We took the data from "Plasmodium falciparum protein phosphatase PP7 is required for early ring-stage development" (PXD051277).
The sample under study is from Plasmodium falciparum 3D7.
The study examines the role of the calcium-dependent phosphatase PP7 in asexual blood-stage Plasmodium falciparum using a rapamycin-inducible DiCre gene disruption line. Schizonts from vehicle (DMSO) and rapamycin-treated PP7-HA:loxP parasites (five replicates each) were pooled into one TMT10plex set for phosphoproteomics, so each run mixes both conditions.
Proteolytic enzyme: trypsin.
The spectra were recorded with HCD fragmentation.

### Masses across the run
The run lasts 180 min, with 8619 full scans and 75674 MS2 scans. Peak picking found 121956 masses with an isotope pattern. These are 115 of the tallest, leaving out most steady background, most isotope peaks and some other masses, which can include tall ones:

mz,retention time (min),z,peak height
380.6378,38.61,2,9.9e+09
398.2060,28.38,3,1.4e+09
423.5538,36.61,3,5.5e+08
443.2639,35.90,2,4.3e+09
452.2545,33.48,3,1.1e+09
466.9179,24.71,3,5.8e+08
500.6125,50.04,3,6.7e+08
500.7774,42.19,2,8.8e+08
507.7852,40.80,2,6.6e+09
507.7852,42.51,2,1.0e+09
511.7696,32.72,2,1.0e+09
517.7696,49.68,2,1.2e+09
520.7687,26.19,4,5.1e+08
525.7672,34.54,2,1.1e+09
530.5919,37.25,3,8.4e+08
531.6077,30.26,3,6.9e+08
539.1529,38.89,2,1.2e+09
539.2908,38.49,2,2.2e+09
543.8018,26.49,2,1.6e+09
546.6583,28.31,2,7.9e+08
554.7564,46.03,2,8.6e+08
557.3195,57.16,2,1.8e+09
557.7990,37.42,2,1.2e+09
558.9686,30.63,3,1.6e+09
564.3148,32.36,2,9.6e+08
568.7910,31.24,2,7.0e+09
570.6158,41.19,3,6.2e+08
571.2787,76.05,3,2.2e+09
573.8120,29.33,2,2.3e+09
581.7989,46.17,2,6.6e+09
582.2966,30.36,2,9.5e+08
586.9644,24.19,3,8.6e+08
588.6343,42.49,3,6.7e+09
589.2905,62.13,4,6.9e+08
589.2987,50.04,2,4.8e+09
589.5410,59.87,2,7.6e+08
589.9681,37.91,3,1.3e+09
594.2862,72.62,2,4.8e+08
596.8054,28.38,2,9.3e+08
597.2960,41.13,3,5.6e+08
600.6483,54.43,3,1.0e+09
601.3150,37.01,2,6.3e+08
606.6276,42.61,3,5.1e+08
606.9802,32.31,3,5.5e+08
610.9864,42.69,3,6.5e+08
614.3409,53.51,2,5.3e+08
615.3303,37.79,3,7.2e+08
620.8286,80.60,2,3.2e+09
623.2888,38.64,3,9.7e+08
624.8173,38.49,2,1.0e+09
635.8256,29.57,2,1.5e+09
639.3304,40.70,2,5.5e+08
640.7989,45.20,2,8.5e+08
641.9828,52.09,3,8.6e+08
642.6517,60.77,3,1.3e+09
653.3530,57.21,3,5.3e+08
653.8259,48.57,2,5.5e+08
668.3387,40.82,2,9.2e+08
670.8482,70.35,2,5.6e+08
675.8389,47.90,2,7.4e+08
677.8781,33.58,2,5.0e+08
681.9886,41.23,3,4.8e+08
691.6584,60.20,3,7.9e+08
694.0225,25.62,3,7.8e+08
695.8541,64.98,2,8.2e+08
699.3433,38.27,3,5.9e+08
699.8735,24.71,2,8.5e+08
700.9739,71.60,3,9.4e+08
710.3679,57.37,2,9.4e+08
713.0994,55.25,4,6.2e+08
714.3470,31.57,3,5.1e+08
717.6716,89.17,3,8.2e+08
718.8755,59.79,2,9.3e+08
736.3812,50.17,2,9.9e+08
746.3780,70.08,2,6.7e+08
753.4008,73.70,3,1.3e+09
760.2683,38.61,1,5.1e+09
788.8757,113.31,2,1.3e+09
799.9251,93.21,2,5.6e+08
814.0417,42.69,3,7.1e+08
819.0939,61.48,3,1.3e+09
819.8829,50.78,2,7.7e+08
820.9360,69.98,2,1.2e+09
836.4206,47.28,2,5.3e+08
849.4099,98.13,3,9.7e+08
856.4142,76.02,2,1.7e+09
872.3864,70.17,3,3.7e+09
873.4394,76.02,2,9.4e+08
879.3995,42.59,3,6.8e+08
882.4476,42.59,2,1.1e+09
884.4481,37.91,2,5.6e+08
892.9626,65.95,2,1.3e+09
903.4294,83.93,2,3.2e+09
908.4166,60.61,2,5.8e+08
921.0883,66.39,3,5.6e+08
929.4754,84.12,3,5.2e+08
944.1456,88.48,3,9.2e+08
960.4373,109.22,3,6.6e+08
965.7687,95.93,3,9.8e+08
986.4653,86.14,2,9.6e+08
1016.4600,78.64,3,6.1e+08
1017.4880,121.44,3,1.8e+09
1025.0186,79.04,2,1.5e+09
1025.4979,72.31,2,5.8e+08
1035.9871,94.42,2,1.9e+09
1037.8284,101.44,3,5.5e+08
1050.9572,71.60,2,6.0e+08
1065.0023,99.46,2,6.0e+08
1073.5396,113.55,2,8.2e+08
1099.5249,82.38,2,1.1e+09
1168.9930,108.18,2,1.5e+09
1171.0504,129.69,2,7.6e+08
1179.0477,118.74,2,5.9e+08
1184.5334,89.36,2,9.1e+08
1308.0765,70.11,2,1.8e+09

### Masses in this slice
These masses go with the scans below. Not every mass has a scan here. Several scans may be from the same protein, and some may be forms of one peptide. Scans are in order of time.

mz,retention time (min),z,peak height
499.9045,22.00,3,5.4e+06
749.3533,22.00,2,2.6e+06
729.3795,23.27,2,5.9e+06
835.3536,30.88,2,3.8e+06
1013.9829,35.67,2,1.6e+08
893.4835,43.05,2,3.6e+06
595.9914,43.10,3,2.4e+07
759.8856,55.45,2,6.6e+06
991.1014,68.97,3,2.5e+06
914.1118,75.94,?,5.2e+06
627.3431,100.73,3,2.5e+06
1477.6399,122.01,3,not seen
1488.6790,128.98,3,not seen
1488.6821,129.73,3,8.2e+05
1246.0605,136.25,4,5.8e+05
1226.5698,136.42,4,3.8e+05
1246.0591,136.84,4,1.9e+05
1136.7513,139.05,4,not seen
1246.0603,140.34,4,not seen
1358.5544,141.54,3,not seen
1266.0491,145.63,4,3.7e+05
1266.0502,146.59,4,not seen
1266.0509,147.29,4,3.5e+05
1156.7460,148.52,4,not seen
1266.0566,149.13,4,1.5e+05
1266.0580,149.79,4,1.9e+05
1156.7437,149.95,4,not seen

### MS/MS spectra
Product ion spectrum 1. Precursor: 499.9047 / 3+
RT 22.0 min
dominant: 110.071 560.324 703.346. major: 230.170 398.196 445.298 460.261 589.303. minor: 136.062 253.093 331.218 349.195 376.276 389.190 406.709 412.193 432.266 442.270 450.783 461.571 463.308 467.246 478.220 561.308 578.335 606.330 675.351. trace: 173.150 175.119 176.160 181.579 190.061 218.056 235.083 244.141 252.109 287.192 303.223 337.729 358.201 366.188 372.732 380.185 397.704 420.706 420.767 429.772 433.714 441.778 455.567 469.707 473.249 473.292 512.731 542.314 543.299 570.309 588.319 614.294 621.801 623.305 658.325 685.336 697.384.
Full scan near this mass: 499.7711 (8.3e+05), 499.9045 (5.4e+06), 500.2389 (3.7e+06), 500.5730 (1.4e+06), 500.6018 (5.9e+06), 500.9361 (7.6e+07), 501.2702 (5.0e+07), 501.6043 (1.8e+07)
What each peak is: 376.276 [y1]; 331.218 [b1]; 460.261 [b2]; 589.303 [b3]; 703.346 [b4]; 420.706 [b5++]; 478.220 [b6++]; 445.298 [y2-H3PO4]; 560.324 [y3-H3PO4]; 697.384 [y4-H3PO4]; 349.195 [y4-H3PO4++]; 685.336 [b4-H2O]; 412.193 [b5-NH3++]; 469.707 [b6-NH3++]; 512.731 [b7-H3PO4++]; 303.223 [a1]; 432.266 [a2]; 561.308 [a3]; 675.351 [a4]; 467.246 [parent-H3PO4+++]; 252.109 [int NH]; 253.093 [int HD]; 110.071 [imm(H)]; 230.170 [cleaved tag]
Peptide matches:
  (+229.16)-TEENHDS(+79.97)K(+229.16) [99%]
Protein: Serine/arginine-rich splicing factor 4 (PF3D7_1022400, Q8IJI0)

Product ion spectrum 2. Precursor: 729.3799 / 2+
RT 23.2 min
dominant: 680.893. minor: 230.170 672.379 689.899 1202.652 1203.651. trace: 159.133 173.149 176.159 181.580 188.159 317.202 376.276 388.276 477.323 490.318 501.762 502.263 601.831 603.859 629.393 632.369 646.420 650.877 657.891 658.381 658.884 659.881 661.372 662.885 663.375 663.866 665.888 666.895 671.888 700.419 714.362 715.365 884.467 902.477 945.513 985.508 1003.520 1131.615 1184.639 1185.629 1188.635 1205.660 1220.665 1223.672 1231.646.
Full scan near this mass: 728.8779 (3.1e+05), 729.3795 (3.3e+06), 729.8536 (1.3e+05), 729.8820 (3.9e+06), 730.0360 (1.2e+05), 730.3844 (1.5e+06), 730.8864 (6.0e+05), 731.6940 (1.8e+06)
What each peak is: 376.276 [y1]; 490.318 [y2]; 646.420 [y3]; 317.202 [b1]; 629.393 [y3-NH3]; 714.362 [b5-H3PO4]; 388.276 [a2]; 230.170 [cleaved tag]
Peptide matches:
  (+229.16)-SVS(+79.97)NDRNK(+229.16) [85%]
  none of these [15%]
Protein: Serine/arginine-rich splicing factor 4 (PF3D7_1022400, Q8IJI0)

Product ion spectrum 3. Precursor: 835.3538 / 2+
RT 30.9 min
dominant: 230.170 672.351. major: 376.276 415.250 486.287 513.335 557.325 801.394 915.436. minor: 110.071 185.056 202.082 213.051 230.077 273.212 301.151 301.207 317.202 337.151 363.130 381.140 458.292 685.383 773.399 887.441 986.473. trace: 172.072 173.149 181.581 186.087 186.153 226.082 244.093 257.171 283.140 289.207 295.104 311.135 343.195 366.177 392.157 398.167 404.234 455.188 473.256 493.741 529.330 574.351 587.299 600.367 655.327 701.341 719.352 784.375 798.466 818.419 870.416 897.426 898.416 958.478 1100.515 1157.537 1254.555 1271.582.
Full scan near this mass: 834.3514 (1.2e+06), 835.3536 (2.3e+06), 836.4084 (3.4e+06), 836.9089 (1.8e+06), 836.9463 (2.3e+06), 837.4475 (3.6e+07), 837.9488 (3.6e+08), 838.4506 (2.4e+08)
What each peak is: 301.207 [b1]; 415.250 [b2]; 486.287 [b3]; 557.325 [b4]; 672.351 [b5]; 801.394 [b6]; 915.436 [b7]; 986.473 [b8]; 1100.515 [b9]; 1157.537 [b10]; 1271.582 [b11]; 202.082 [y2-H3PO4]; 301.151 [y3-H3PO4]; 655.327 [b5-NH3]; 784.375 [b6-NH3]; 897.426 [b7-H2O]; 898.416 [b7-NH3]; 1254.555 [b11-NH3]; 273.212 [a1]; 458.292 [a3]; 529.330 [a4]; 773.399 [a6]; 887.441 [a7]; 958.478 [a8]; 172.072 [int NG]; 186.087 [int NA]; 226.082 [int EN-H2O]; 244.093 [int EN]; 230.170 [cleaved tag]
Peptide matches:
  (+229.16)-ANAADENANGNVS(+79.97)N [99%]
Protein: Serine/arginine-rich splicing factor 4 (PF3D7_1022400, Q8IJI0)

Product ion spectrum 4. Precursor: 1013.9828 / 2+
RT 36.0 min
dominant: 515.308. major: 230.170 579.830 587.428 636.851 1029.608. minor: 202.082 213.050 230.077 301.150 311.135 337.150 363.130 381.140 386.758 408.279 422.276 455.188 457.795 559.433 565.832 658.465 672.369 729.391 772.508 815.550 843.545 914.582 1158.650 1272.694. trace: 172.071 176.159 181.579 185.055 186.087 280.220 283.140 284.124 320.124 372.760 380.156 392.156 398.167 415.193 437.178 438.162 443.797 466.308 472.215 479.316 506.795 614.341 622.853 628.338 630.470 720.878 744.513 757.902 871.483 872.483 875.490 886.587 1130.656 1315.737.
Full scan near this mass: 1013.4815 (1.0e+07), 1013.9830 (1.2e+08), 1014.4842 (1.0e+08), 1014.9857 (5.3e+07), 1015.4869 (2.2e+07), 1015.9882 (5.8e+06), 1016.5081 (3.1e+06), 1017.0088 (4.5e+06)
Compared with scan 3, this peptide measures about 357.26 Da heavier. Shifted by that mass: that scan's b1 to 658.465 (b2 here), b2 to 772.508 (b3 here), b3 to 843.545 (b4 here), b4 to 914.582 (b5 here), b5 to 1029.608 (b6 here).
What each peak is: 587.428 [b1]; 658.465 [b2]; 772.508 [b3]; 843.545 [b4]; 914.582 [b5]; 1029.608 [b6]; 1158.650 [b7]; 579.830 [b7++]; 1272.694 [b8]; 636.851 [b8++]; 672.369 [b9++]; 729.391 [b10++]; 757.902 [b11++]; 202.082 [y2-H3PO4]; 301.150 [y3-H3PO4]; 415.193 [y4-H3PO4]; 472.215 [y5-H3PO4]; 628.338 [b8-NH3++]; 720.878 [b10-NH3++]; 559.433 [a1]; 630.470 [a2]; 744.513 [a3]; 815.550 [a4]; 886.587 [a5]; 1130.656 [a7]; 172.071 [int NG]; 186.087 [int AN]; 230.170 [cleaved tag]
Peptide matches:
  (+229.16)-K(+229.16)ANAADENANGNVS(+79.97)N [99%]
Protein: Serine/arginine-rich splicing factor 4 (PF3D7_1022400, Q8IJI0)

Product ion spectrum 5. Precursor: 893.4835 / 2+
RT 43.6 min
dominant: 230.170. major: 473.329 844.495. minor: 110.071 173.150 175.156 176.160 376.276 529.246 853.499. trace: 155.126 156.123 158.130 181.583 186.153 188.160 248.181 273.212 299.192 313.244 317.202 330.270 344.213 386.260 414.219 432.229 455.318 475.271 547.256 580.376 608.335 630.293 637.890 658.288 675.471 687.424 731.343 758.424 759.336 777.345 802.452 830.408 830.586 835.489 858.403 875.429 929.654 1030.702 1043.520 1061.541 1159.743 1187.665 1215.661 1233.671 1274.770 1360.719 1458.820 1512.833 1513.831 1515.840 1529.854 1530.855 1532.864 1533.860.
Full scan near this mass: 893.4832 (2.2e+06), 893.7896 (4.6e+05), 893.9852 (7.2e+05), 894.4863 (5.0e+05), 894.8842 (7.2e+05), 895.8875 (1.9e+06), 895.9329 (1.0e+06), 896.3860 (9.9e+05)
What each peak is: 376.276 [y1]; 473.329 [y2]; 830.586 [y3]; 929.654 [y4]; 1030.702 [y5]; 1159.743 [y6]; 580.376 [y6++]; 1274.770 [y7]; 637.890 [y7++]; 455.318 [y2-H2O]; 414.219 [b2-H3PO4]; 529.246 [b3-H3PO4]; 658.288 [b4-H3PO4]; 759.336 [b5-H3PO4]; 858.403 [b6-H3PO4]; 1215.661 [b7-H3PO4]; 608.335 [b7-H3PO4++]; 844.495 [parent-H3PO4++]; 687.424 [int ETVK(+229.16)]; 230.170 [cleaved tag]
Peptide matches:
  (+229.16)-S(+79.97)DDETVK(+229.16)PK(+229.16) [99%]
Protein: Serine/arginine-rich splicing factor 4 (PF3D7_1022400, Q8IJI0)

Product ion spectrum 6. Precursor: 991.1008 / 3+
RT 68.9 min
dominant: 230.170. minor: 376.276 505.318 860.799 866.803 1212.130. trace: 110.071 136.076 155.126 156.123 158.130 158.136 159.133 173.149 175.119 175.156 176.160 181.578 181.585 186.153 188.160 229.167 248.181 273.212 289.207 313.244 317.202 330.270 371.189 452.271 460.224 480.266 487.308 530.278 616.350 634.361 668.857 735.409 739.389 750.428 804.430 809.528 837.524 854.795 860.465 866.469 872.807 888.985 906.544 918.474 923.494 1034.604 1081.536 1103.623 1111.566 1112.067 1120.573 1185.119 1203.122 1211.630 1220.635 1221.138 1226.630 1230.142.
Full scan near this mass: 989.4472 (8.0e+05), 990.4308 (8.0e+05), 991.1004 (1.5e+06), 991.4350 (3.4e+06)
What each peak is: 376.276 [y1]; 505.318 [y2]; 634.361 [y3]; 735.409 [y4]; 317.202 [b1]; 480.266 [b2]; 837.524 [b3]; 487.308 [y2-H2O]; 616.350 [y3-H2O]; 804.430 [y5-H3PO4]; 918.474 [y6-H3PO4]; 1081.536 [y7-H3PO4]; 668.857 [y9-H3PO4++]; 906.544 [b4-H3PO4]; 1034.604 [b5-H3PO4]; 289.207 [a1]; 452.271 [a2]; 809.528 [a3]; 136.076 [imm(Y)]; 230.170 [cleaved tag]
Peptide matches:
  (+229.16)-SYK(+229.16)S(+79.97)QS(+79.97)AS(+79.97)VRYNS(+79.97)TEEK(+229.16) [95%]
Protein: Serine/arginine-rich splicing factor 4 (PF3D7_1022400, Q8IJI0)

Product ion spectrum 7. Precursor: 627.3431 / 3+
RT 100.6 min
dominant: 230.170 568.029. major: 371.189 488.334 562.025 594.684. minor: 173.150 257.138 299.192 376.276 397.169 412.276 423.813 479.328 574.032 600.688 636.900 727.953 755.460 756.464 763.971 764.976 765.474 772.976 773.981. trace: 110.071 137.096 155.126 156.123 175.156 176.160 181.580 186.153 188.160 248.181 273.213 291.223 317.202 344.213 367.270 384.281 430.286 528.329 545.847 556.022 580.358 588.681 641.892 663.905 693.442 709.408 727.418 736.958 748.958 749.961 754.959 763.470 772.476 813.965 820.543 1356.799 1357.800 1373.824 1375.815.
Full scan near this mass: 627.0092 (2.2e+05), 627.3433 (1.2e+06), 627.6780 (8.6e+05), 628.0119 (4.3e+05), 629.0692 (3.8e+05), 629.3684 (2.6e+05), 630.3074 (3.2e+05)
What each peak is: 376.276 [y1]; 367.270 [y2++]; 423.813 [y3++]; 488.334 [y4++]; 479.328 [y4-H2O++]; 594.684 [parent-H3PO4+++]; 230.170 [cleaved tag]
Peptide matches:
  (+229.16)-T(+79.97)IT(+79.97)AEEIK(+229.16)K(+229.16) [65%]
  none of these [35%]
Protein: EMP1 protein (A0A5P1A149), if the peptide is right

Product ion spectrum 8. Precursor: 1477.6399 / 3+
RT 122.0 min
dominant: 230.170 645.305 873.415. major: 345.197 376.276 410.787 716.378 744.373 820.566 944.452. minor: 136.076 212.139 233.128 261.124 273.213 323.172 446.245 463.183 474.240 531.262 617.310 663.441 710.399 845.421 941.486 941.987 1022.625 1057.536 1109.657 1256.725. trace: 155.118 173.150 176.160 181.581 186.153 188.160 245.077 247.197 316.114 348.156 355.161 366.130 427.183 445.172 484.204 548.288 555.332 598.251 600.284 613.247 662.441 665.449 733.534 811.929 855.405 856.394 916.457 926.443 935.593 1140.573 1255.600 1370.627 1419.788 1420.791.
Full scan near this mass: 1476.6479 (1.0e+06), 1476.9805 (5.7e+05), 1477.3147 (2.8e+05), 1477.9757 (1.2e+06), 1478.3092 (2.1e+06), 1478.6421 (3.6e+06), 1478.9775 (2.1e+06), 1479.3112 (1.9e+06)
What each peak is: 376.276 [y1]; 733.534 [y2]; 820.566 [y3]; 410.787 [y3++]; 935.593 [y4]; 1022.625 [y5]; 1109.657 [y6]; 555.332 [y6++]; 1256.725 [y7]; 1419.788 [y8]; 710.399 [y8++]; 941.486 [y12++]; 345.197 [b1]; 474.240 [b2]; 531.262 [b3]; 645.305 [b4]; 744.373 [b5]; 873.415 [b6]; 944.452 [b7]; 1057.536 [b8]; 855.405 [b6-H2O]; 856.394 [b6-NH3]; 926.443 [b7-H2O]; 1140.573 [b9-H3PO4]; 1255.600 [b10-H3PO4]; 1370.627 [b11-H3PO4]; 446.245 [a2]; 617.310 [a4]; 716.378 [a5]; 845.421 [a6]; 916.457 [a7]; 233.128 [int PY-CO]; 261.124 [int PY]; 316.114 [int GEE]; 348.156 [int PYS]; 366.130 [int YSD]; 463.183 [int DPYS]; 136.076 [imm(Y)]; 230.170 [cleaved tag]; 941.987 [y12++ iso1]; 1420.791 [y8 iso1]
Peptide matches:
  (+229.16)-DEGNVEALT(+79.97)DDGEEGS(+79.97)INEADPYSDYFSSDSK(+229.16)K(+229.16) [95%]
Protein: a variant or close relative of P-type Ca(2+) transporter (PF3D7_0106300, Q76NN8)

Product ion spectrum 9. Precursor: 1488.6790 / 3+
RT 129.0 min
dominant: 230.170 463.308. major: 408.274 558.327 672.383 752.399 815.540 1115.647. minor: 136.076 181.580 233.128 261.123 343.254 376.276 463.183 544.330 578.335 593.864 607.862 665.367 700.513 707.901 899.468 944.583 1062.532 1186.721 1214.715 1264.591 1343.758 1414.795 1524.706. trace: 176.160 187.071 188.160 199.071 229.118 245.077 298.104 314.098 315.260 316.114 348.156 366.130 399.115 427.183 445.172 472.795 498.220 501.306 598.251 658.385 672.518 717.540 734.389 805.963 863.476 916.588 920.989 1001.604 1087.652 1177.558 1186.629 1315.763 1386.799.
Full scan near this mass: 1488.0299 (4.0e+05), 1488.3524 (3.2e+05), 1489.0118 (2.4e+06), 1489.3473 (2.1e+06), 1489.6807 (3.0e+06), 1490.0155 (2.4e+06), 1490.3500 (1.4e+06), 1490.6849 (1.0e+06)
What each peak is: 376.276 [y1]; 463.308 [y2]; 578.335 [y3]; 665.367 [y4]; 752.399 [y5]; 899.468 [y6]; 1062.532 [y7]; 1177.558 [y8]; 1264.591 [y9]; 1524.706 [y11]; 343.254 [b1]; 700.513 [b2]; 815.540 [b3]; 408.274 [b3++]; 944.583 [b4]; 472.795 [b4++]; 1001.604 [b5]; 501.306 [b5++]; 1115.647 [b6]; 558.327 [b6++]; 1214.715 [b7]; 607.862 [b7++]; 1343.758 [b8]; 672.383 [b8++]; 1414.795 [b9]; 707.901 [b9++]; 734.389 [y5-H2O]; 805.963 [b11-H3PO4++]; 863.476 [b12-H3PO4++]; 920.989 [b13-H3PO4++]; 315.260 [a1]; 672.518 [a2]; 916.588 [a4]; 1087.652 [a6]; 1186.721 [a7]; 1315.763 [a8]; 1386.799 [a9]; 187.071 [int EG]; 229.118 [int VE]; 233.128 [int PY-CO]; 245.077 [int DE]; 261.123 [int PY]; 298.104 [int GEE-H2O]; 316.114 [int GEE]; 348.156 [int PYS]; 366.130 [int YSD]; 463.183 [int DPYS]; 136.076 [imm(Y)]; 230.170 [cleaved tag]
Peptide matches:
  (+229.16)-LK(+229.16)DEGNVEALT(+79.97)DDGEEGSINEADPYSDYFSSDSK(+229.16) [99%]
Protein: a variant or close relative of P-type Ca(2+) transporter (PF3D7_0106300, Q76NN8)

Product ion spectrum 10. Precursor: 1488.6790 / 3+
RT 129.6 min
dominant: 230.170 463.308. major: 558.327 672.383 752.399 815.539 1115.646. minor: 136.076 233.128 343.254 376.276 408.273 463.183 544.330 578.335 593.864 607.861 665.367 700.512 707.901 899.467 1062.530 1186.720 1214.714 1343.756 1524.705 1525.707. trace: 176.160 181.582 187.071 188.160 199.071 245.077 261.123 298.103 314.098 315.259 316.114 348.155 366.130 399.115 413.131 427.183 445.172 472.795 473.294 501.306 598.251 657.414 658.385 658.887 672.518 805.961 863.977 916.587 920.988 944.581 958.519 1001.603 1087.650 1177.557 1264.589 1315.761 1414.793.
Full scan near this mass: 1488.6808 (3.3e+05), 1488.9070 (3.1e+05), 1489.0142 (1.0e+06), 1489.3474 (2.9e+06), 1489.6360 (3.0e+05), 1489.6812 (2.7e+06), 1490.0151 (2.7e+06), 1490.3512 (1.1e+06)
The same precursor as scan 9. Shared peaks include that scan's y3, y4, y5, y6, y7, y8, y9 and y11.
What each peak is: 376.276 [y1]; 463.308 [y2]; 578.335 [y3]; 665.367 [y4]; 752.399 [y5]; 899.467 [y6]; 1062.530 [y7]; 1177.557 [y8]; 1264.589 [y9]; 1524.705 [y11]; 343.254 [b1]; 700.512 [b2]; 815.539 [b3]; 408.273 [b3++]; 944.581 [b4]; 472.795 [b4++]; 1001.603 [b5]; 501.306 [b5++]; 1115.646 [b6]; 558.327 [b6++]; 1214.714 [b7]; 607.861 [b7++]; 1343.756 [b8]; 672.383 [b8++]; 1414.793 [b9]; 707.901 [b9++]; 805.961 [b11-H3PO4++]; 920.988 [b13-H3PO4++]; 315.259 [a1]; 672.518 [a2]; 916.587 [a4]; 1087.650 [a6]; 1186.720 [a7]; 1315.761 [a8]; 187.071 [int EG]; 233.128 [int PY-CO]; 245.077 [int DE]; 261.123 [int PY]; 298.103 [int GEE-H2O]; 316.114 [int GEE]; 348.155 [int PYS]; 366.130 [int YSD]; 463.183 [int DPYS]; 473.294 [int K(+229.16)D]; 136.076 [imm(Y)]; 230.170 [cleaved tag]; 1525.707 [y11 iso1]
Peptide matches:
  (+229.16)-LK(+229.16)DEGNVEALT(+79.97)DDGEEGSINEADPYSDYFSSDSK(+229.16) [95%]
Protein: a variant or close relative of P-type Ca(2+) transporter (PF3D7_0106300, Q76NN8)

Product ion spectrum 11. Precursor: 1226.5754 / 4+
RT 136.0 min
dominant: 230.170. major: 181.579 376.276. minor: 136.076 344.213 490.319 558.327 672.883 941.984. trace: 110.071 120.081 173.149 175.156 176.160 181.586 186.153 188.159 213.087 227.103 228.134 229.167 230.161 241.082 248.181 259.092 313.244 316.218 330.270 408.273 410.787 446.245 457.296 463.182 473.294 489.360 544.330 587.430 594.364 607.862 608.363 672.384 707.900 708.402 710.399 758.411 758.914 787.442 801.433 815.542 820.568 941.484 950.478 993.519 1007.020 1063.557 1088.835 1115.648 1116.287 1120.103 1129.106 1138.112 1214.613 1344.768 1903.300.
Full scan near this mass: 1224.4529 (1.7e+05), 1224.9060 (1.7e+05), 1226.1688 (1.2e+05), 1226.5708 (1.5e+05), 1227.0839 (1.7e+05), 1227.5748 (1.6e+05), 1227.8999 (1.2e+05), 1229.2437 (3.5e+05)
What each peak is: 376.276 [y1]; 820.568 [y3]; 410.787 [y3++]; 710.399 [y8++]; 941.484 [y12++]; 815.542 [b3]; 408.273 [b3++]; 1115.648 [b6]; 558.327 [b6++]; 607.862 [b7++]; 672.384 [b8++]; 707.900 [b9++]; 758.914 [y9-H2O++]; 463.182 [int DPYS]; 120.081 [imm(F)]; 136.076 [imm(Y)]; 230.170 [cleaved tag]; 608.363 [b7++ iso1]; 672.883 [b8++ iso1]; 708.402 [b9++ iso1]; 941.984 [y12++ iso1]
Peptide matches:
  (+229.16)-LK(+229.16)DEGNVEALT(+79.97)DDGEEGS(+79.97)INEADPYSDYFSSDSK(+229.16)K(+229.16) as its M+2 isotope [55%]
  (+229.16)-LK(+229.16)DEGNVEALTDDGEEGS(+79.97)INEADPYS(+79.97)DYFSSDSK(+229.16)K(+229.16) as its M+2 isotope [5%]
  none of these [40%]
The peaks do not settle the modification site.
Protein: a variant or close relative of P-type Ca(2+) transporter (PF3D7_0106300, Q76NN8), if the peptide is right

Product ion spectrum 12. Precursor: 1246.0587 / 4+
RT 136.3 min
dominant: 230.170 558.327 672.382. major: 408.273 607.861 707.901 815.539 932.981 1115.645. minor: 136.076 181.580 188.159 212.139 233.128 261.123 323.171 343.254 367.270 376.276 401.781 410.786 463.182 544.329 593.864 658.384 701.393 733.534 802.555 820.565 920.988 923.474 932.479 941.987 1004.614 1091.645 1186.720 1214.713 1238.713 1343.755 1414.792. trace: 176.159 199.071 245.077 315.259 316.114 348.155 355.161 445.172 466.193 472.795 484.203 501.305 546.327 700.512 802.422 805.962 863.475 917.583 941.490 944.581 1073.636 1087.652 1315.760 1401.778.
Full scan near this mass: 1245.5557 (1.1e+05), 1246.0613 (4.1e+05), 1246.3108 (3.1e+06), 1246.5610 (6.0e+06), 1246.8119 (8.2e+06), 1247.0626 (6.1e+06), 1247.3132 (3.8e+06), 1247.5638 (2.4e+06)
Relative to scan 9, this peptide measures about 517.19 Da heavier. Shared peaks include that scan's b6++, b7, b7++, b8, b8++, b9, b9++ and y1.
What each peak is: 376.276 [y1]; 733.534 [y2]; 367.270 [y2++]; 343.254 [b1]; 700.512 [b2]; 815.539 [b3]; 408.273 [b3++]; 944.581 [b4]; 472.795 [b4++]; 501.305 [b5++]; 1115.645 [b6]; 558.327 [b6++]; 1214.713 [b7]; 607.861 [b7++]; 1343.755 [b8]; 672.382 [b8++]; 1414.792 [b9]; 707.901 [b9++]; 802.555 [y3-H3PO4]; 401.781 [y3-H3PO4++]; 917.583 [y4-H3PO4]; 1004.614 [y5-H3PO4]; 1091.645 [y6-H3PO4]; 546.327 [y6-H3PO4++]; 1238.713 [y7-H3PO4]; 1401.778 [y8-H3PO4]; 701.393 [y8-H3PO4++]; 802.422 [y10-H3PO4++]; 932.479 [y12-H3PO4++]; 805.962 [b11-H3PO4++]; 863.475 [b12-H3PO4++]; 920.988 [b13-H3PO4++]; 315.259 [a1]; 1087.652 [a6]; 1186.720 [a7]; 1315.760 [a8]; 233.128 [int PY-CO]; 245.077 [int DE]; 261.123 [int PY]; 316.114 [int GEE]; 348.155 [int PYS]; 463.182 [int DPYS]; 136.076 [imm(Y)]; 230.170 [cleaved tag]; 932.981 [y12-H3PO4++ iso1]
Peptide matches:
  (+229.16)-LK(+229.16)DEGNVEALT(+79.97)DDGEEGS(+79.97)INEADPYSDYFSSDS(+79.97)K(+229.16)K(+229.16) [65%]
  (+229.16)-LK(+229.16)DEGNVEALT(+79.97)DDGEEGS(+79.97)INEADPYSDYFSS(+79.97)DSK(+229.16)K(+229.16) [25%]
The peaks do not settle the modification site.
Protein: a variant or close relative of P-type Ca(2+) transporter (PF3D7_0106300, Q76NN8)

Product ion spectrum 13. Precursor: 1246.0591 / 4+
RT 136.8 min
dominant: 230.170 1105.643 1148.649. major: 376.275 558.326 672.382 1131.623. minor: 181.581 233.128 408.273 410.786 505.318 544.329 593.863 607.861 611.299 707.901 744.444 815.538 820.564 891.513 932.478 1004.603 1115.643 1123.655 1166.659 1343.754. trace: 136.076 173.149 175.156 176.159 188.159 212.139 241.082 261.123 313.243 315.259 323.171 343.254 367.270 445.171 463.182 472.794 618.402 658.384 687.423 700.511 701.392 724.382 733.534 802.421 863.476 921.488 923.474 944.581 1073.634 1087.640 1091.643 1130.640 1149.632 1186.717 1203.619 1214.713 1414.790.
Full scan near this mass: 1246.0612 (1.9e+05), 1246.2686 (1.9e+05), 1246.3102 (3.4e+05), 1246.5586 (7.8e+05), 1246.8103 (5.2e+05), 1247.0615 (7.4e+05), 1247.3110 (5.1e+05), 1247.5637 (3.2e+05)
Relative to scan 9, the neutral mass is about 517.19 Da heavier. The peaks in common include that scan's b6++, b7, b7++, b8, b8++, b9, b9++ and y1.
What each peak is: 376.275 [y1]; 733.534 [y2]; 367.270 [y2++]; 820.564 [y3]; 410.786 [y3++]; 343.254 [b1]; 700.511 [b2]; 815.538 [b3]; 408.273 [b3++]; 944.581 [b4]; 472.794 [b4++]; 1115.643 [b6]; 558.326 [b6++]; 1214.713 [b7]; 607.861 [b7++]; 1343.754 [b8]; 672.382 [b8++]; 1414.790 [b9]; 707.901 [b9++]; 1091.643 [y6-H3PO4]; 701.392 [y8-H3PO4++]; 802.421 [y10-H3PO4++]; 932.478 [y12-H3PO4++]; 863.476 [b12-H3PO4++]; 315.259 [a1]; 1186.717 [a7]; 233.128 [int PY-CO]; 261.123 [int PY]; 463.182 [int DPYS]; 136.076 [imm(Y)]; 230.170 [cleaved tag]
Peptide matches:
  (+229.16)-LK(+229.16)DEGNVEALT(+79.97)DDGEEGS(+79.97)INEADPYSDYFSS(+79.97)DSK(+229.16)K(+229.16) [70%]
  (+229.16)-LK(+229.16)DEGNVEALT(+79.97)DDGEEGS(+79.97)INEADPYSDYFS(+79.97)SDSK(+229.16)K(+229.16) [20%]
The peaks do not settle the modification site.
Protein: a variant or close relative of P-type Ca(2+) transporter (PF3D7_0106300, Q76NN8)

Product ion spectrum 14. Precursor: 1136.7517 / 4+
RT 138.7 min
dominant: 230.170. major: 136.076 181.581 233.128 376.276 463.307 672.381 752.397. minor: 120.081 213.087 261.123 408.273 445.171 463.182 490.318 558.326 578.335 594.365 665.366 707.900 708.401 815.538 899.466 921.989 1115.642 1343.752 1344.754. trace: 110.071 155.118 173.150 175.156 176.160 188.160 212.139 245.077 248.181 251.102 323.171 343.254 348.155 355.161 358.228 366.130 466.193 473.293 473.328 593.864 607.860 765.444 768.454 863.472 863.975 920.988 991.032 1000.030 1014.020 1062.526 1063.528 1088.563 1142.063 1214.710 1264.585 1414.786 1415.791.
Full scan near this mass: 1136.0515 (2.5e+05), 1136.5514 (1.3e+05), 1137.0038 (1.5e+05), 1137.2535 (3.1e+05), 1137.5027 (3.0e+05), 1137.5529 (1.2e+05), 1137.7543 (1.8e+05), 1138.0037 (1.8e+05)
Compared with scan 9, this peptide measures about 79.96 Da heavier. The peaks in common include scan 9's y1, y2, y3, y4, y5, y6, y7 and y9.
What each peak is: 376.276 [y1]; 463.307 [y2]; 578.335 [y3]; 665.366 [y4]; 752.397 [y5]; 899.466 [y6]; 1062.526 [y7]; 1264.585 [y9]; 343.254 [b1]; 815.538 [b3]; 408.273 [b3++]; 1115.642 [b6]; 558.326 [b6++]; 1214.710 [b7]; 607.860 [b7++]; 1343.752 [b8]; 672.381 [b8++]; 1414.786 [b9]; 707.900 [b9++]; 863.472 [b12-H3PO4++]; 920.988 [b13-H3PO4++]; 1014.020 [b15-H3PO4++]; 213.087 [int DP]; 233.128 [int PY-CO]; 245.077 [int DE]; 251.102 [int YS]; 261.123 [int PY]; 348.155 [int PYS]; 366.130 [int YSD]; 463.182 [int DPYS]; 473.293 [int K(+229.16)D]; 120.081 [imm(F)]; 136.076 [imm(Y)]; 230.170 [cleaved tag]; 863.975 [b12-H3PO4++ iso1]; 1063.528 [y7 iso1]; 1344.754 [b8 iso1]; 1415.791 [b9 iso1]
Peptide matches:
  (+229.16)-LK(+229.16)DEGNVEALT(+79.97)DDGEEGS(+79.97)INEADPYSDYFSSDSK(+229.16) [60%]
  (+229.16)-LK(+229.16)DEGNVEALT(+79.97)DDGEEGSINEADPY(+79.97)SDYFSSDSK(+229.16) [35%]
The peaks do not settle the modification site.
Protein: a variant or close relative of P-type Ca(2+) transporter (PF3D7_0106300, Q76NN8)

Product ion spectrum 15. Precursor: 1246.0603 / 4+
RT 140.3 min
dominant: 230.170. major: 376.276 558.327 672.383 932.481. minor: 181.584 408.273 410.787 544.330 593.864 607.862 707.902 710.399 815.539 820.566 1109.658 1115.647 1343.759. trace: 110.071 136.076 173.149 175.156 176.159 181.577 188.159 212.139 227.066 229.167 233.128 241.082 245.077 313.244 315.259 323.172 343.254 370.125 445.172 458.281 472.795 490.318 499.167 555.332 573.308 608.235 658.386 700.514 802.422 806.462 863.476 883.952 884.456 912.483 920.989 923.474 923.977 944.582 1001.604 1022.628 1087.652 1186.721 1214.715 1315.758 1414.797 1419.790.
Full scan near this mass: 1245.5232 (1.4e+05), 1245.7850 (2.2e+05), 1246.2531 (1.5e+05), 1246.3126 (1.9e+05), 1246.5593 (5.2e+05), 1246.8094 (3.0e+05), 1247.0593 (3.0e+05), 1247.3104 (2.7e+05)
Relative to scan 9, this peptide measures about 517.20 Da heavier. Recurring here: scan 9's b6++, b7, b7++, b8, b8++, b9, b9++ and y1.
What each peak is: 376.276 [y1]; 820.566 [y3]; 410.787 [y3++]; 1022.628 [y5]; 1109.658 [y6]; 555.332 [y6++]; 1419.790 [y8]; 710.399 [y8++]; 343.254 [b1]; 700.514 [b2]; 815.539 [b3]; 408.273 [b3++]; 944.582 [b4]; 472.795 [b4++]; 1001.604 [b5]; 1115.647 [b6]; 558.327 [b6++]; 1214.715 [b7]; 607.862 [b7++]; 1343.759 [b8]; 672.383 [b8++]; 1414.797 [b9]; 707.902 [b9++]; 802.422 [y10-H3PO4++]; 883.952 [y11-H3PO4++]; 932.481 [y12-H3PO4++]; 863.476 [b12-H3PO4++]; 920.989 [b13-H3PO4++]; 315.259 [a1]; 1087.652 [a6]; 1186.721 [a7]; 1315.758 [a8]; 227.066 [int DE-H2O]; 245.077 [int DE]; 136.076 [imm(Y)]; 230.170 [cleaved tag]; 884.456 [y11-H3PO4++ iso1]
Peptide matches:
  (+229.16)-LK(+229.16)DEGNVEALT(+79.97)DDGEEGS(+79.97)INEADPYS(+79.97)DYFSSDSK(+229.16)K(+229.16) [98%]
Protein: a variant or close relative of P-type Ca(2+) transporter (PF3D7_0106300, Q76NN8)

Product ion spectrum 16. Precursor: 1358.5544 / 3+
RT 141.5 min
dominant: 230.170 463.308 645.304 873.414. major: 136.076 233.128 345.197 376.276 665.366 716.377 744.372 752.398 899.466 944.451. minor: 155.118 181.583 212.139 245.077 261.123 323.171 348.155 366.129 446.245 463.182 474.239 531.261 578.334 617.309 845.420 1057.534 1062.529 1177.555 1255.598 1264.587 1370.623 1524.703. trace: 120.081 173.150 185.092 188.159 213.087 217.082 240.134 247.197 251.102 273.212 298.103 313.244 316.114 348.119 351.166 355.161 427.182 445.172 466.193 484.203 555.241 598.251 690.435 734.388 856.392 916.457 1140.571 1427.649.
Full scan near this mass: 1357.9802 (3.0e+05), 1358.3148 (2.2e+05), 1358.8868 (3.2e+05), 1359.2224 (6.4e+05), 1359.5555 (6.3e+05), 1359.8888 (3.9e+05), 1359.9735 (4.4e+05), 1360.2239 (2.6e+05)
Against scan 8, the neutral mass is about 357.26 Da lighter. The peaks in common include scan 8's b2, b3, b4, b5, b6, b7, b8 and y1. Shifted by that mass: scan 8's y3 to 463.308 (y2 here), y4 to 578.334 (y3 here), y5 to 665.366 (y4 here), y6 to 752.398 (y5 here), y7 to 899.466 (y6 here).
What each peak is: 376.276 [y1]; 463.308 [y2]; 578.334 [y3]; 665.366 [y4]; 752.398 [y5]; 899.466 [y6]; 1062.529 [y7]; 1177.555 [y8]; 1264.587 [y9]; 1427.649 [y10]; 1524.703 [y11]; 345.197 [b1]; 474.239 [b2]; 531.261 [b3]; 645.304 [b4]; 744.372 [b5]; 873.414 [b6]; 944.451 [b7]; 1057.534 [b8]; 734.388 [y5-H2O]; 856.392 [b6-NH3]; 1140.571 [b9-H3PO4]; 1255.598 [b10-H3PO4]; 1370.623 [b11-H3PO4]; 446.245 [a2]; 617.309 [a4]; 716.377 [a5]; 845.420 [a6]; 916.457 [a7]; 185.092 [int DP-CO]; 213.087 [int DP]; 233.128 [int PY-CO]; 251.102 [int YS]; 261.123 [int PY]; 298.103 [int GEE-H2O]; 316.114 [int GEE]; 348.119 [int YSD-H2O]; 348.155 [int PYS]; 366.129 [int YSD]; 463.182 [int DPYS]; 120.081 [imm(F)]; 136.076 [imm(Y)]; 230.170 [cleaved tag]
Peptide matches:
  (+229.16)-DEGNVEALT(+79.97)DDGEEGS(+79.97)INEADPYSDYFSSDSK(+229.16) [98%]
Protein: a variant or close relative of P-type Ca(2+) transporter (PF3D7_0106300, Q76NN8)

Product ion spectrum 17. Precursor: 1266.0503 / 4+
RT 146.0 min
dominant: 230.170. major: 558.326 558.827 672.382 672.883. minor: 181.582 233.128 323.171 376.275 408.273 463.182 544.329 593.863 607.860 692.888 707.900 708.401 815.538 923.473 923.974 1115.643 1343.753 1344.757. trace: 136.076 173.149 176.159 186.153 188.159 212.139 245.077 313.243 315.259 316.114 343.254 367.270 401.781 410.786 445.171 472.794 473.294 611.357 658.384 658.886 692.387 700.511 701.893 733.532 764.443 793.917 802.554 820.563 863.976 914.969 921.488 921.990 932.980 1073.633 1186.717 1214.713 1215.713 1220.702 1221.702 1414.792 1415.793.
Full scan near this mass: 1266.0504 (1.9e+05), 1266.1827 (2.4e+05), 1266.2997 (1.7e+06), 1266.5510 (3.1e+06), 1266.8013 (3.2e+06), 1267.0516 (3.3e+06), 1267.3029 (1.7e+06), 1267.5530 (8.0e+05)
What each peak is: nothing assigned
Peptide matches: no reliable match

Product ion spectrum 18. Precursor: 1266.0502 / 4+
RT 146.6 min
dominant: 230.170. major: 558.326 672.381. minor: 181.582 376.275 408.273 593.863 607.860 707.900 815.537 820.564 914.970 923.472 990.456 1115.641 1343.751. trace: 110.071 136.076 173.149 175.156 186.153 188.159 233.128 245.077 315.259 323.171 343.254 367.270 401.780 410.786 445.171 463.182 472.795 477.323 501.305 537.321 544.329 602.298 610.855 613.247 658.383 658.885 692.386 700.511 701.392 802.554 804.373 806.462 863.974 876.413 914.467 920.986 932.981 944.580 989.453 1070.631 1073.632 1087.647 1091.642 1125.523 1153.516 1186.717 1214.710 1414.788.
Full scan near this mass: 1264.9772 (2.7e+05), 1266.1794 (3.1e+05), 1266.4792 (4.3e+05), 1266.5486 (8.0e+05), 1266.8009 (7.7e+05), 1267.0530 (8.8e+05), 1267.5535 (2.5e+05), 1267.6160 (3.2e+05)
What each peak is: 376.275 [y1]; 367.270 [y2++]; 820.564 [y3]; 410.786 [y3++]; 343.254 [b1]; 700.511 [b2]; 815.537 [b3]; 408.273 [b3++]; 944.580 [b4]; 472.795 [b4++]; 501.305 [b5++]; 1115.641 [b6]; 558.326 [b6++]; 1214.710 [b7]; 607.860 [b7++]; 1343.751 [b8]; 672.381 [b8++]; 1414.788 [b9]; 707.900 [b9++]; 802.554 [y3-H2O]; 401.780 [y3-H2O++]; 1091.642 [y6-H3PO4]; 701.392 [y8-H3PO4++]; 920.986 [b13-H3PO4++]; 315.259 [a1]; 1087.647 [a6]; 1186.717 [a7]; 245.077 [int DE]; 136.076 [imm(Y)]; 230.170 [cleaved tag]
Peptide matches:
  (+229.16)-LK(+229.16)DEGNVEALT(+79.97)DDGEEGS(+79.97)INEADPYS(+79.97)DYFS(+79.97)SDSK(+229.16)K(+229.16) [10%]
  (+229.16)-LK(+229.16)DEGNVEALT(+79.97)DDGEEGS(+79.97)INEADPYS(+79.97)DYFSS(+79.97)DSK(+229.16)K(+229.16) [10%]
  (+229.16)-LK(+229.16)DEGNVEALT(+79.97)DDGEEGSINEADPY(+79.97)S(+79.97)DYFS(+79.97)SDSK(+229.16)K(+229.16) [10%]
  (+229.16)-LK(+229.16)DEGNVEALT(+79.97)DDGEEGSINEADPY(+79.97)S(+79.97)DYFSS(+79.97)DSK(+229.16)K(+229.16) [10%]
  none of these [60%]
The peaks do not settle the modification site.
Protein: a variant or close relative of P-type Ca(2+) transporter (PF3D7_0106300, Q76NN8), if the peptide is right

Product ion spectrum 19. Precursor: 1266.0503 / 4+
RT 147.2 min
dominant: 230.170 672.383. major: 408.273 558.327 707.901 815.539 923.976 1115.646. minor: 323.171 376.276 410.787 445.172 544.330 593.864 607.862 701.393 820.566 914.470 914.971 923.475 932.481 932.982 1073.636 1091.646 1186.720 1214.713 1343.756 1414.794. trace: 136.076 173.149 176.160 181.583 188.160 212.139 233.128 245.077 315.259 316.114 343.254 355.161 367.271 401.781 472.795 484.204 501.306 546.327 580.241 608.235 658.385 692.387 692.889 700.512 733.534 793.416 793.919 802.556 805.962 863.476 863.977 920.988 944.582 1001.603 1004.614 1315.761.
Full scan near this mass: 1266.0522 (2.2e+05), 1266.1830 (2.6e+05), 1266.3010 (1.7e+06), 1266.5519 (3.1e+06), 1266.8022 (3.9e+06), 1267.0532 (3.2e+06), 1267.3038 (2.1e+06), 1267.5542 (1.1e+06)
What each peak is: 376.276 [y1]; 733.534 [y2]; 367.271 [y2++]; 820.566 [y3]; 410.787 [y3++]; 343.254 [b1]; 700.512 [b2]; 815.539 [b3]; 408.273 [b3++]; 944.582 [b4]; 472.795 [b4++]; 1001.603 [b5]; 501.306 [b5++]; 1115.646 [b6]; 558.327 [b6++]; 1214.713 [b7]; 607.862 [b7++]; 1343.756 [b8]; 672.383 [b8++]; 1414.794 [b9]; 707.901 [b9++]; 802.556 [y3-H2O]; 401.781 [y3-H2O++]; 1004.614 [y5-H3PO4]; 1091.646 [y6-H3PO4]; 546.327 [y6-H3PO4++]; 701.393 [y8-H3PO4++]; 805.962 [b11-H3PO4++]; 863.476 [b12-H3PO4++]; 920.988 [b13-H3PO4++]; 315.259 [a1]; 1186.720 [a7]; 1315.761 [a8]; 245.077 [int DE]; 316.114 [int GEE]; 136.076 [imm(Y)]; 230.170 [cleaved tag]; 863.977 [b12-H3PO4++ iso1]
Peptide matches:
  (+229.16)-LK(+229.16)DEGNVEALT(+79.97)DDGEEGS(+79.97)INEADPYS(+79.97)DYFSS(+79.97)DSK(+229.16)K(+229.16) [25%]
  (+229.16)-LK(+229.16)DEGNVEALT(+79.97)DDGEEGSINEADPY(+79.97)S(+79.97)DYFSS(+79.97)DSK(+229.16)K(+229.16) [25%]
  (+229.16)-LK(+229.16)DEGNVEALT(+79.97)DDGEEGS(+79.97)INEADPY(+79.97)SDYFSS(+79.97)DSK(+229.16)K(+229.16) [20%]
  (+229.16)-LK(+229.16)DEGNVEALT(+79.97)DDGEEGS(+79.97)INEADPYS(+79.97)DYFS(+79.97)SDSK(+229.16)K(+229.16) [5%]
  none of these [25%]
The peaks do not settle the modification site.
Protein: a variant or close relative of P-type Ca(2+) transporter (PF3D7_0106300, Q76NN8), if the peptide is right

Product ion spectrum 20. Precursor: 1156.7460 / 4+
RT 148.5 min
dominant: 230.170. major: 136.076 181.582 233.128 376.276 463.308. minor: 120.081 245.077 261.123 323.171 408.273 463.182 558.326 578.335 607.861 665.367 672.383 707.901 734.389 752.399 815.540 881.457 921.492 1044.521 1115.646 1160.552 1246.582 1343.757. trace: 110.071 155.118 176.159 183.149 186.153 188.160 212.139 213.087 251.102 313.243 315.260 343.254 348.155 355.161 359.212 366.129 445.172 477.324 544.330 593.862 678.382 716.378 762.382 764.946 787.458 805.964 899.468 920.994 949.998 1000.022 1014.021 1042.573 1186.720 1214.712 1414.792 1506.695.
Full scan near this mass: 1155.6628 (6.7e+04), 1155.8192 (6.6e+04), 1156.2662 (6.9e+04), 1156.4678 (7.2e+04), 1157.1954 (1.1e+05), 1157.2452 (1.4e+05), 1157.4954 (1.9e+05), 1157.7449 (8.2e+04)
Compared with scan 9, the neutral mass is about 159.94 Da heavier. Recurring here: that scan's b8, b8++, b9, b9++, y1, y2, y3 and y4.
What each peak is: 376.276 [y1]; 463.308 [y2]; 578.335 [y3]; 665.367 [y4]; 343.254 [b1]; 815.540 [b3]; 408.273 [b3++]; 1115.646 [b6]; 558.326 [b6++]; 1214.712 [b7]; 607.861 [b7++]; 1343.757 [b8]; 672.383 [b8++]; 1414.792 [b9]; 707.901 [b9++]; 734.389 [y5-H3PO4]; 881.457 [y6-H3PO4]; 1044.521 [y7-H3PO4]; 1246.582 [y9-H3PO4]; 1506.695 [y11-H3PO4]; 805.964 [b11-H3PO4++]; 920.994 [b13-H3PO4++]; 1014.021 [b15-H3PO4++]; 315.260 [a1]; 1186.720 [a7]; 213.087 [int DP]; 233.128 [int PY-CO]; 245.077 [int DE]; 251.102 [int YS]; 261.123 [int PY]; 348.155 [int PYS]; 366.129 [int YSD]; 463.182 [int DPYS]; 120.081 [imm(F)]; 136.076 [imm(Y)]; 230.170 [cleaved tag]
Peptide matches:
  (+229.16)-LK(+229.16)DEGNVEALT(+79.97)DDGEEGS(+79.97)INEADPYSDYFS(+79.97)SDSK(+229.16) [80%]
  (+229.16)-LK(+229.16)DEGNVEALT(+79.97)DDGEEGS(+79.97)INEADPYS(+79.97)DYFSSDSK(+229.16) [10%]
The peaks do not settle the modification site.
Protein: a variant or close relative of P-type Ca(2+) transporter (PF3D7_0106300, Q76NN8)

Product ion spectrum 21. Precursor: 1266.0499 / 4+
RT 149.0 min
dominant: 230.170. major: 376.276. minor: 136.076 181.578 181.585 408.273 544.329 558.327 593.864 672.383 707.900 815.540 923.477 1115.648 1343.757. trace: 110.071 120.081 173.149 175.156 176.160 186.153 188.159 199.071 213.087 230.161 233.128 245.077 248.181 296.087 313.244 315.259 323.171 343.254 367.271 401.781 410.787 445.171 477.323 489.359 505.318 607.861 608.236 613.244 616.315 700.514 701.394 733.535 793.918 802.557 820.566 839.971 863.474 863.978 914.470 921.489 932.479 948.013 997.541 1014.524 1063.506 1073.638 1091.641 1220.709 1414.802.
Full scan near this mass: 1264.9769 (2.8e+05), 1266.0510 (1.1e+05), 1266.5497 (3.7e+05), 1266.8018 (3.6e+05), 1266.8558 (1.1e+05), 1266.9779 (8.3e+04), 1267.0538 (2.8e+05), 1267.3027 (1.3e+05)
What each peak is: 376.276 [y1]; 733.535 [y2]; 367.271 [y2++]; 820.566 [y3]; 410.787 [y3++]; 343.254 [b1]; 700.514 [b2]; 815.540 [b3]; 408.273 [b3++]; 1115.648 [b6]; 558.327 [b6++]; 607.861 [b7++]; 1343.757 [b8]; 672.383 [b8++]; 1414.802 [b9]; 707.900 [b9++]; 802.557 [y3-H2O]; 401.781 [y3-H2O++]; 1091.641 [y6-H3PO4]; 701.394 [y8-H3PO4++]; 863.474 [b12-H3PO4++]; 315.259 [a1]; 213.087 [int DP]; 245.077 [int DE]; 120.081 [imm(F)]; 136.076 [imm(Y)]; 230.170 [cleaved tag]; 863.978 [b12-H3PO4++ iso1]
Peptide matches:
  (+229.16)-LK(+229.16)DEGNVEALT(+79.97)DDGEEGS(+79.97)INEADPYS(+79.97)DYFS(+79.97)SDSK(+229.16)K(+229.16) [10%]
  (+229.16)-LK(+229.16)DEGNVEALT(+79.97)DDGEEGS(+79.97)INEADPYS(+79.97)DYFSS(+79.97)DSK(+229.16)K(+229.16) [10%]
  (+229.16)-LK(+229.16)DEGNVEALT(+79.97)DDGEEGSINEADPY(+79.97)S(+79.97)DYFS(+79.97)SDSK(+229.16)K(+229.16) [10%]
  (+229.16)-LK(+229.16)DEGNVEALT(+79.97)DDGEEGSINEADPY(+79.97)S(+79.97)DYFSS(+79.97)DSK(+229.16)K(+229.16) [10%]
  none of these [60%]
The peaks do not settle the modification site.
Protein: a variant or close relative of P-type Ca(2+) transporter (PF3D7_0106300, Q76NN8), if the peptide is right

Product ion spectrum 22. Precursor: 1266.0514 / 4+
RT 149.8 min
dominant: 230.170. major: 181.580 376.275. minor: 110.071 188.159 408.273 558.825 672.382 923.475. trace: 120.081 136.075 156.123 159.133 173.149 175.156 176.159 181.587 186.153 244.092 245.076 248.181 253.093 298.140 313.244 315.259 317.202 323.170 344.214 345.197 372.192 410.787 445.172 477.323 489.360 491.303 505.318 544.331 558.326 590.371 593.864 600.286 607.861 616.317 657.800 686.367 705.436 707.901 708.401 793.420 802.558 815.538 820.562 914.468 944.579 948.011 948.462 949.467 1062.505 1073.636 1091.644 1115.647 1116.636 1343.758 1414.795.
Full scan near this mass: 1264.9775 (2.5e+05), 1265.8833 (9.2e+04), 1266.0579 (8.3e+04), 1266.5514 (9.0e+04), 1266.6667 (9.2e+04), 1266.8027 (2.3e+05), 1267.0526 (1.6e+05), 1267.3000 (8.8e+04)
What each peak is: nothing assigned
Peptide matches: none found

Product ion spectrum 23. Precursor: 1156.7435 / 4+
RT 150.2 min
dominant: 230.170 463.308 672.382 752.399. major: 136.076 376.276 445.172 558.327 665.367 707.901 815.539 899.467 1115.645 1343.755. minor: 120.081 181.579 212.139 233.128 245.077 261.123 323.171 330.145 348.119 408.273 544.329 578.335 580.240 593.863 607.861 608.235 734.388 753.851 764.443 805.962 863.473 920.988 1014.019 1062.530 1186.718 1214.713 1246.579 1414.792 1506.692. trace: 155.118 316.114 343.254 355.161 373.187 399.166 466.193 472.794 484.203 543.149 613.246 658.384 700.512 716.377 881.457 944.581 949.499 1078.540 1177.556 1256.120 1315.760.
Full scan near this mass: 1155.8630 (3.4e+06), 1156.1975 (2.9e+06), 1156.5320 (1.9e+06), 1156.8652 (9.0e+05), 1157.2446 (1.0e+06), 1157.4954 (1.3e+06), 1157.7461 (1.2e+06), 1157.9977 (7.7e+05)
Relative to scan 9, the neutral mass is about 159.93 Da heavier. Shared peaks include scan 9's y1, y2, y3, y4, y5, y6, y7 and y8.
What each peak is: 376.276 [y1]; 463.308 [y2]; 578.335 [y3]; 665.367 [y4]; 752.399 [y5]; 899.467 [y6]; 1062.530 [y7]; 1177.556 [y8]; 343.254 [b1]; 700.512 [b2]; 815.539 [b3]; 408.273 [b3++]; 944.581 [b4]; 472.794 [b4++]; 1115.645 [b6]; 558.327 [b6++]; 1214.713 [b7]; 607.861 [b7++]; 1343.755 [b8]; 672.382 [b8++]; 1414.792 [b9]; 707.901 [b9++]; 764.443 [b10++]; 734.388 [y5-H2O]; 881.457 [y6-H2O]; 1246.579 [y9-H3PO4]; 1506.692 [y11-H3PO4]; 753.851 [y11-H3PO4++]; 805.962 [b11-H3PO4++]; 863.473 [b12-H3PO4++]; 920.988 [b13-H3PO4++]; 949.499 [b14-H3PO4++]; 1014.019 [b15-H3PO4++]; 1078.540 [b16-H3PO4++]; 1186.718 [a7]; 1315.760 [a8]; 233.128 [int PY-CO]; 245.077 [int DE]; 261.123 [int PY]; 316.114 [int GEE]; 543.149 [int DPYS(+79.97)]; 120.081 [imm(F)]; 136.076 [imm(Y)]; 230.170 [cleaved tag]
Peptide matches:
  (+229.16)-LK(+229.16)DEGNVEALT(+79.97)DDGEEGS(+79.97)INEADPYS(+79.97)DYFSSDSK(+229.16) [98%]
Protein: a variant or close relative of P-type Ca(2+) transporter (PF3D7_0106300, Q76NN8)

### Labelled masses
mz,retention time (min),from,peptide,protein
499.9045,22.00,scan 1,(+229.16)-TEENHDS(+79.97)K(+229.16),Serine/arginine-rich splicing factor 4 (Q8IJI0)
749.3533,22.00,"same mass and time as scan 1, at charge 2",(+229.16)-TEENHDS(+79.97)K(+229.16),Serine/arginine-rich splicing factor 4 (Q8IJI0)
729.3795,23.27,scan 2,(+229.16)-SVS(+79.97)NDRNK(+229.16),Serine/arginine-rich splicing factor 4 (Q8IJI0)
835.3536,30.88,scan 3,(+229.16)-ANAADENANGNVS(+79.97)N,Serine/arginine-rich splicing factor 4 (Q8IJI0)
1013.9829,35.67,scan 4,(+229.16)-K(+229.16)ANAADENANGNVS(+79.97)N,Serine/arginine-rich splicing factor 4 (Q8IJI0)
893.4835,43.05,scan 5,(+229.16)-S(+79.97)DDETVK(+229.16)PK(+229.16),Serine/arginine-rich splicing factor 4 (Q8IJI0)
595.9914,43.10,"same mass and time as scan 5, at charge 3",(+229.16)-S(+79.97)DDETVK(+229.16)PK(+229.16),Serine/arginine-rich splicing factor 4 (Q8IJI0)
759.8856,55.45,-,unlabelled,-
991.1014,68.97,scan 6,(+229.16)-SYK(+229.16)S(+79.97)QS(+79.97)AS(+79.97)VRYNS(+79.97)TEEK(+229.16),Serine/arginine-rich splicing factor 4 (Q8IJI0)
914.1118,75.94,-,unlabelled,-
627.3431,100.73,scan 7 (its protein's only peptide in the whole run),(+229.16)-T(+79.97)IT(+79.97)AEEIK(+229.16)K(+229.16) (uncertain),"EMP1 protein (A0A5P1A149), if the peptide is right (rests on one peptide)"
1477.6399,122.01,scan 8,(+229.16)-DEGNVEALT(+79.97)DDGEEGS(+79.97)INEADPYSDYFSSDSK(+229.16)K(+229.16),a variant or close relative of P-type Ca(2+) transporter (Q76NN8)
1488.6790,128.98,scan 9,(+229.16)-LK(+229.16)DEGNVEALT(+79.97)DDGEEGSINEADPYSDYFSSDSK(+229.16),a variant or close relative of P-type Ca(2+) transporter (Q76NN8)
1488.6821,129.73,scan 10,(+229.16)-LK(+229.16)DEGNVEALT(+79.97)DDGEEGSINEADPYSDYFSSDSK(+229.16),a variant or close relative of P-type Ca(2+) transporter (Q76NN8)
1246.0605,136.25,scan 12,(+229.16)-LK(+229.16)DEGNVEALT(+79.97)DDGEEGS(+79.97)INEADPYSDYFSSDS(+79.97)K(+229.16)K(+229.16) (site uncertain),a variant or close relative of P-type Ca(2+) transporter (Q76NN8)
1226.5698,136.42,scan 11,(+229.16)-LK(+229.16)DEGNVEALT(+79.97)DDGEEGS(+79.97)INEADPYSDYFSSDSK(+229.16)K(+229.16) as its M+2 isotope (uncertain),"a variant or close relative of P-type Ca(2+) transporter (Q76NN8), if the peptide is right"
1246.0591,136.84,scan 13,(+229.16)-LK(+229.16)DEGNVEALT(+79.97)DDGEEGS(+79.97)INEADPYSDYFSS(+79.97)DSK(+229.16)K(+229.16) (site uncertain),a variant or close relative of P-type Ca(2+) transporter (Q76NN8)
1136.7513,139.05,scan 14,(+229.16)-LK(+229.16)DEGNVEALT(+79.97)DDGEEGS(+79.97)INEADPYSDYFSSDSK(+229.16) (site uncertain),a variant or close relative of P-type Ca(2+) transporter (Q76NN8)
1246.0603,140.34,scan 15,(+229.16)-LK(+229.16)DEGNVEALT(+79.97)DDGEEGS(+79.97)INEADPYS(+79.97)DYFSSDSK(+229.16)K(+229.16),a variant or close relative of P-type Ca(2+) transporter (Q76NN8)
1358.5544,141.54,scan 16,(+229.16)-DEGNVEALT(+79.97)DDGEEGS(+79.97)INEADPYSDYFSSDSK(+229.16),a variant or close relative of P-type Ca(2+) transporter (Q76NN8)
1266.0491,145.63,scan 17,unlabelled,-
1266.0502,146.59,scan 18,(+229.16)-LK(+229.16)DEGNVEALT(+79.97)DDGEEGS(+79.97)INEADPYS(+79.97)DYFS(+79.97)SDSK(+229.16)K(+229.16) (only a guess),"a variant or close relative of P-type Ca(2+) transporter (Q76NN8), if the peptide is right"
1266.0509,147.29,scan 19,(+229.16)-LK(+229.16)DEGNVEALT(+79.97)DDGEEGS(+79.97)INEADPYS(+79.97)DYFSS(+79.97)DSK(+229.16)K(+229.16) (only a guess),"a variant or close relative of P-type Ca(2+) transporter (Q76NN8), if the peptide is right"
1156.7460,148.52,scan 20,(+229.16)-LK(+229.16)DEGNVEALT(+79.97)DDGEEGS(+79.97)INEADPYSDYFS(+79.97)SDSK(+229.16) (site uncertain),a variant or close relative of P-type Ca(2+) transporter (Q76NN8)
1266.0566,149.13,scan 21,(+229.16)-LK(+229.16)DEGNVEALT(+79.97)DDGEEGS(+79.97)INEADPYS(+79.97)DYFS(+79.97)SDSK(+229.16)K(+229.16) (only a guess),"a variant or close relative of P-type Ca(2+) transporter (Q76NN8), if the peptide is right"
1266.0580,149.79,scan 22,unlabelled,-
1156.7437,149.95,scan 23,(+229.16)-LK(+229.16)DEGNVEALT(+79.97)DDGEEGS(+79.97)INEADPYS(+79.97)DYFSSDSK(+229.16),a variant or close relative of P-type Ca(2+) transporter (Q76NN8)

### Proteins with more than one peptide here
- Scans 1, 2, 3, 4, 5 and 6: 6 peptides of Serine/arginine-rich splicing factor 4 (PF3D7_1022400, Q8IJI0). These scans cover residues 420-436, 438-446, 471-486 and 524-538 of its 538 residues.
- Scans 8, 9, 10, 12, 13, 14, 15, 16, 20 and 23: 4 peptides of P-type Ca(2+) transporter (PF3D7_0106300, Q76NN8) or of its close relatives. Scans 11, 18, 19 and 21 may belong here too.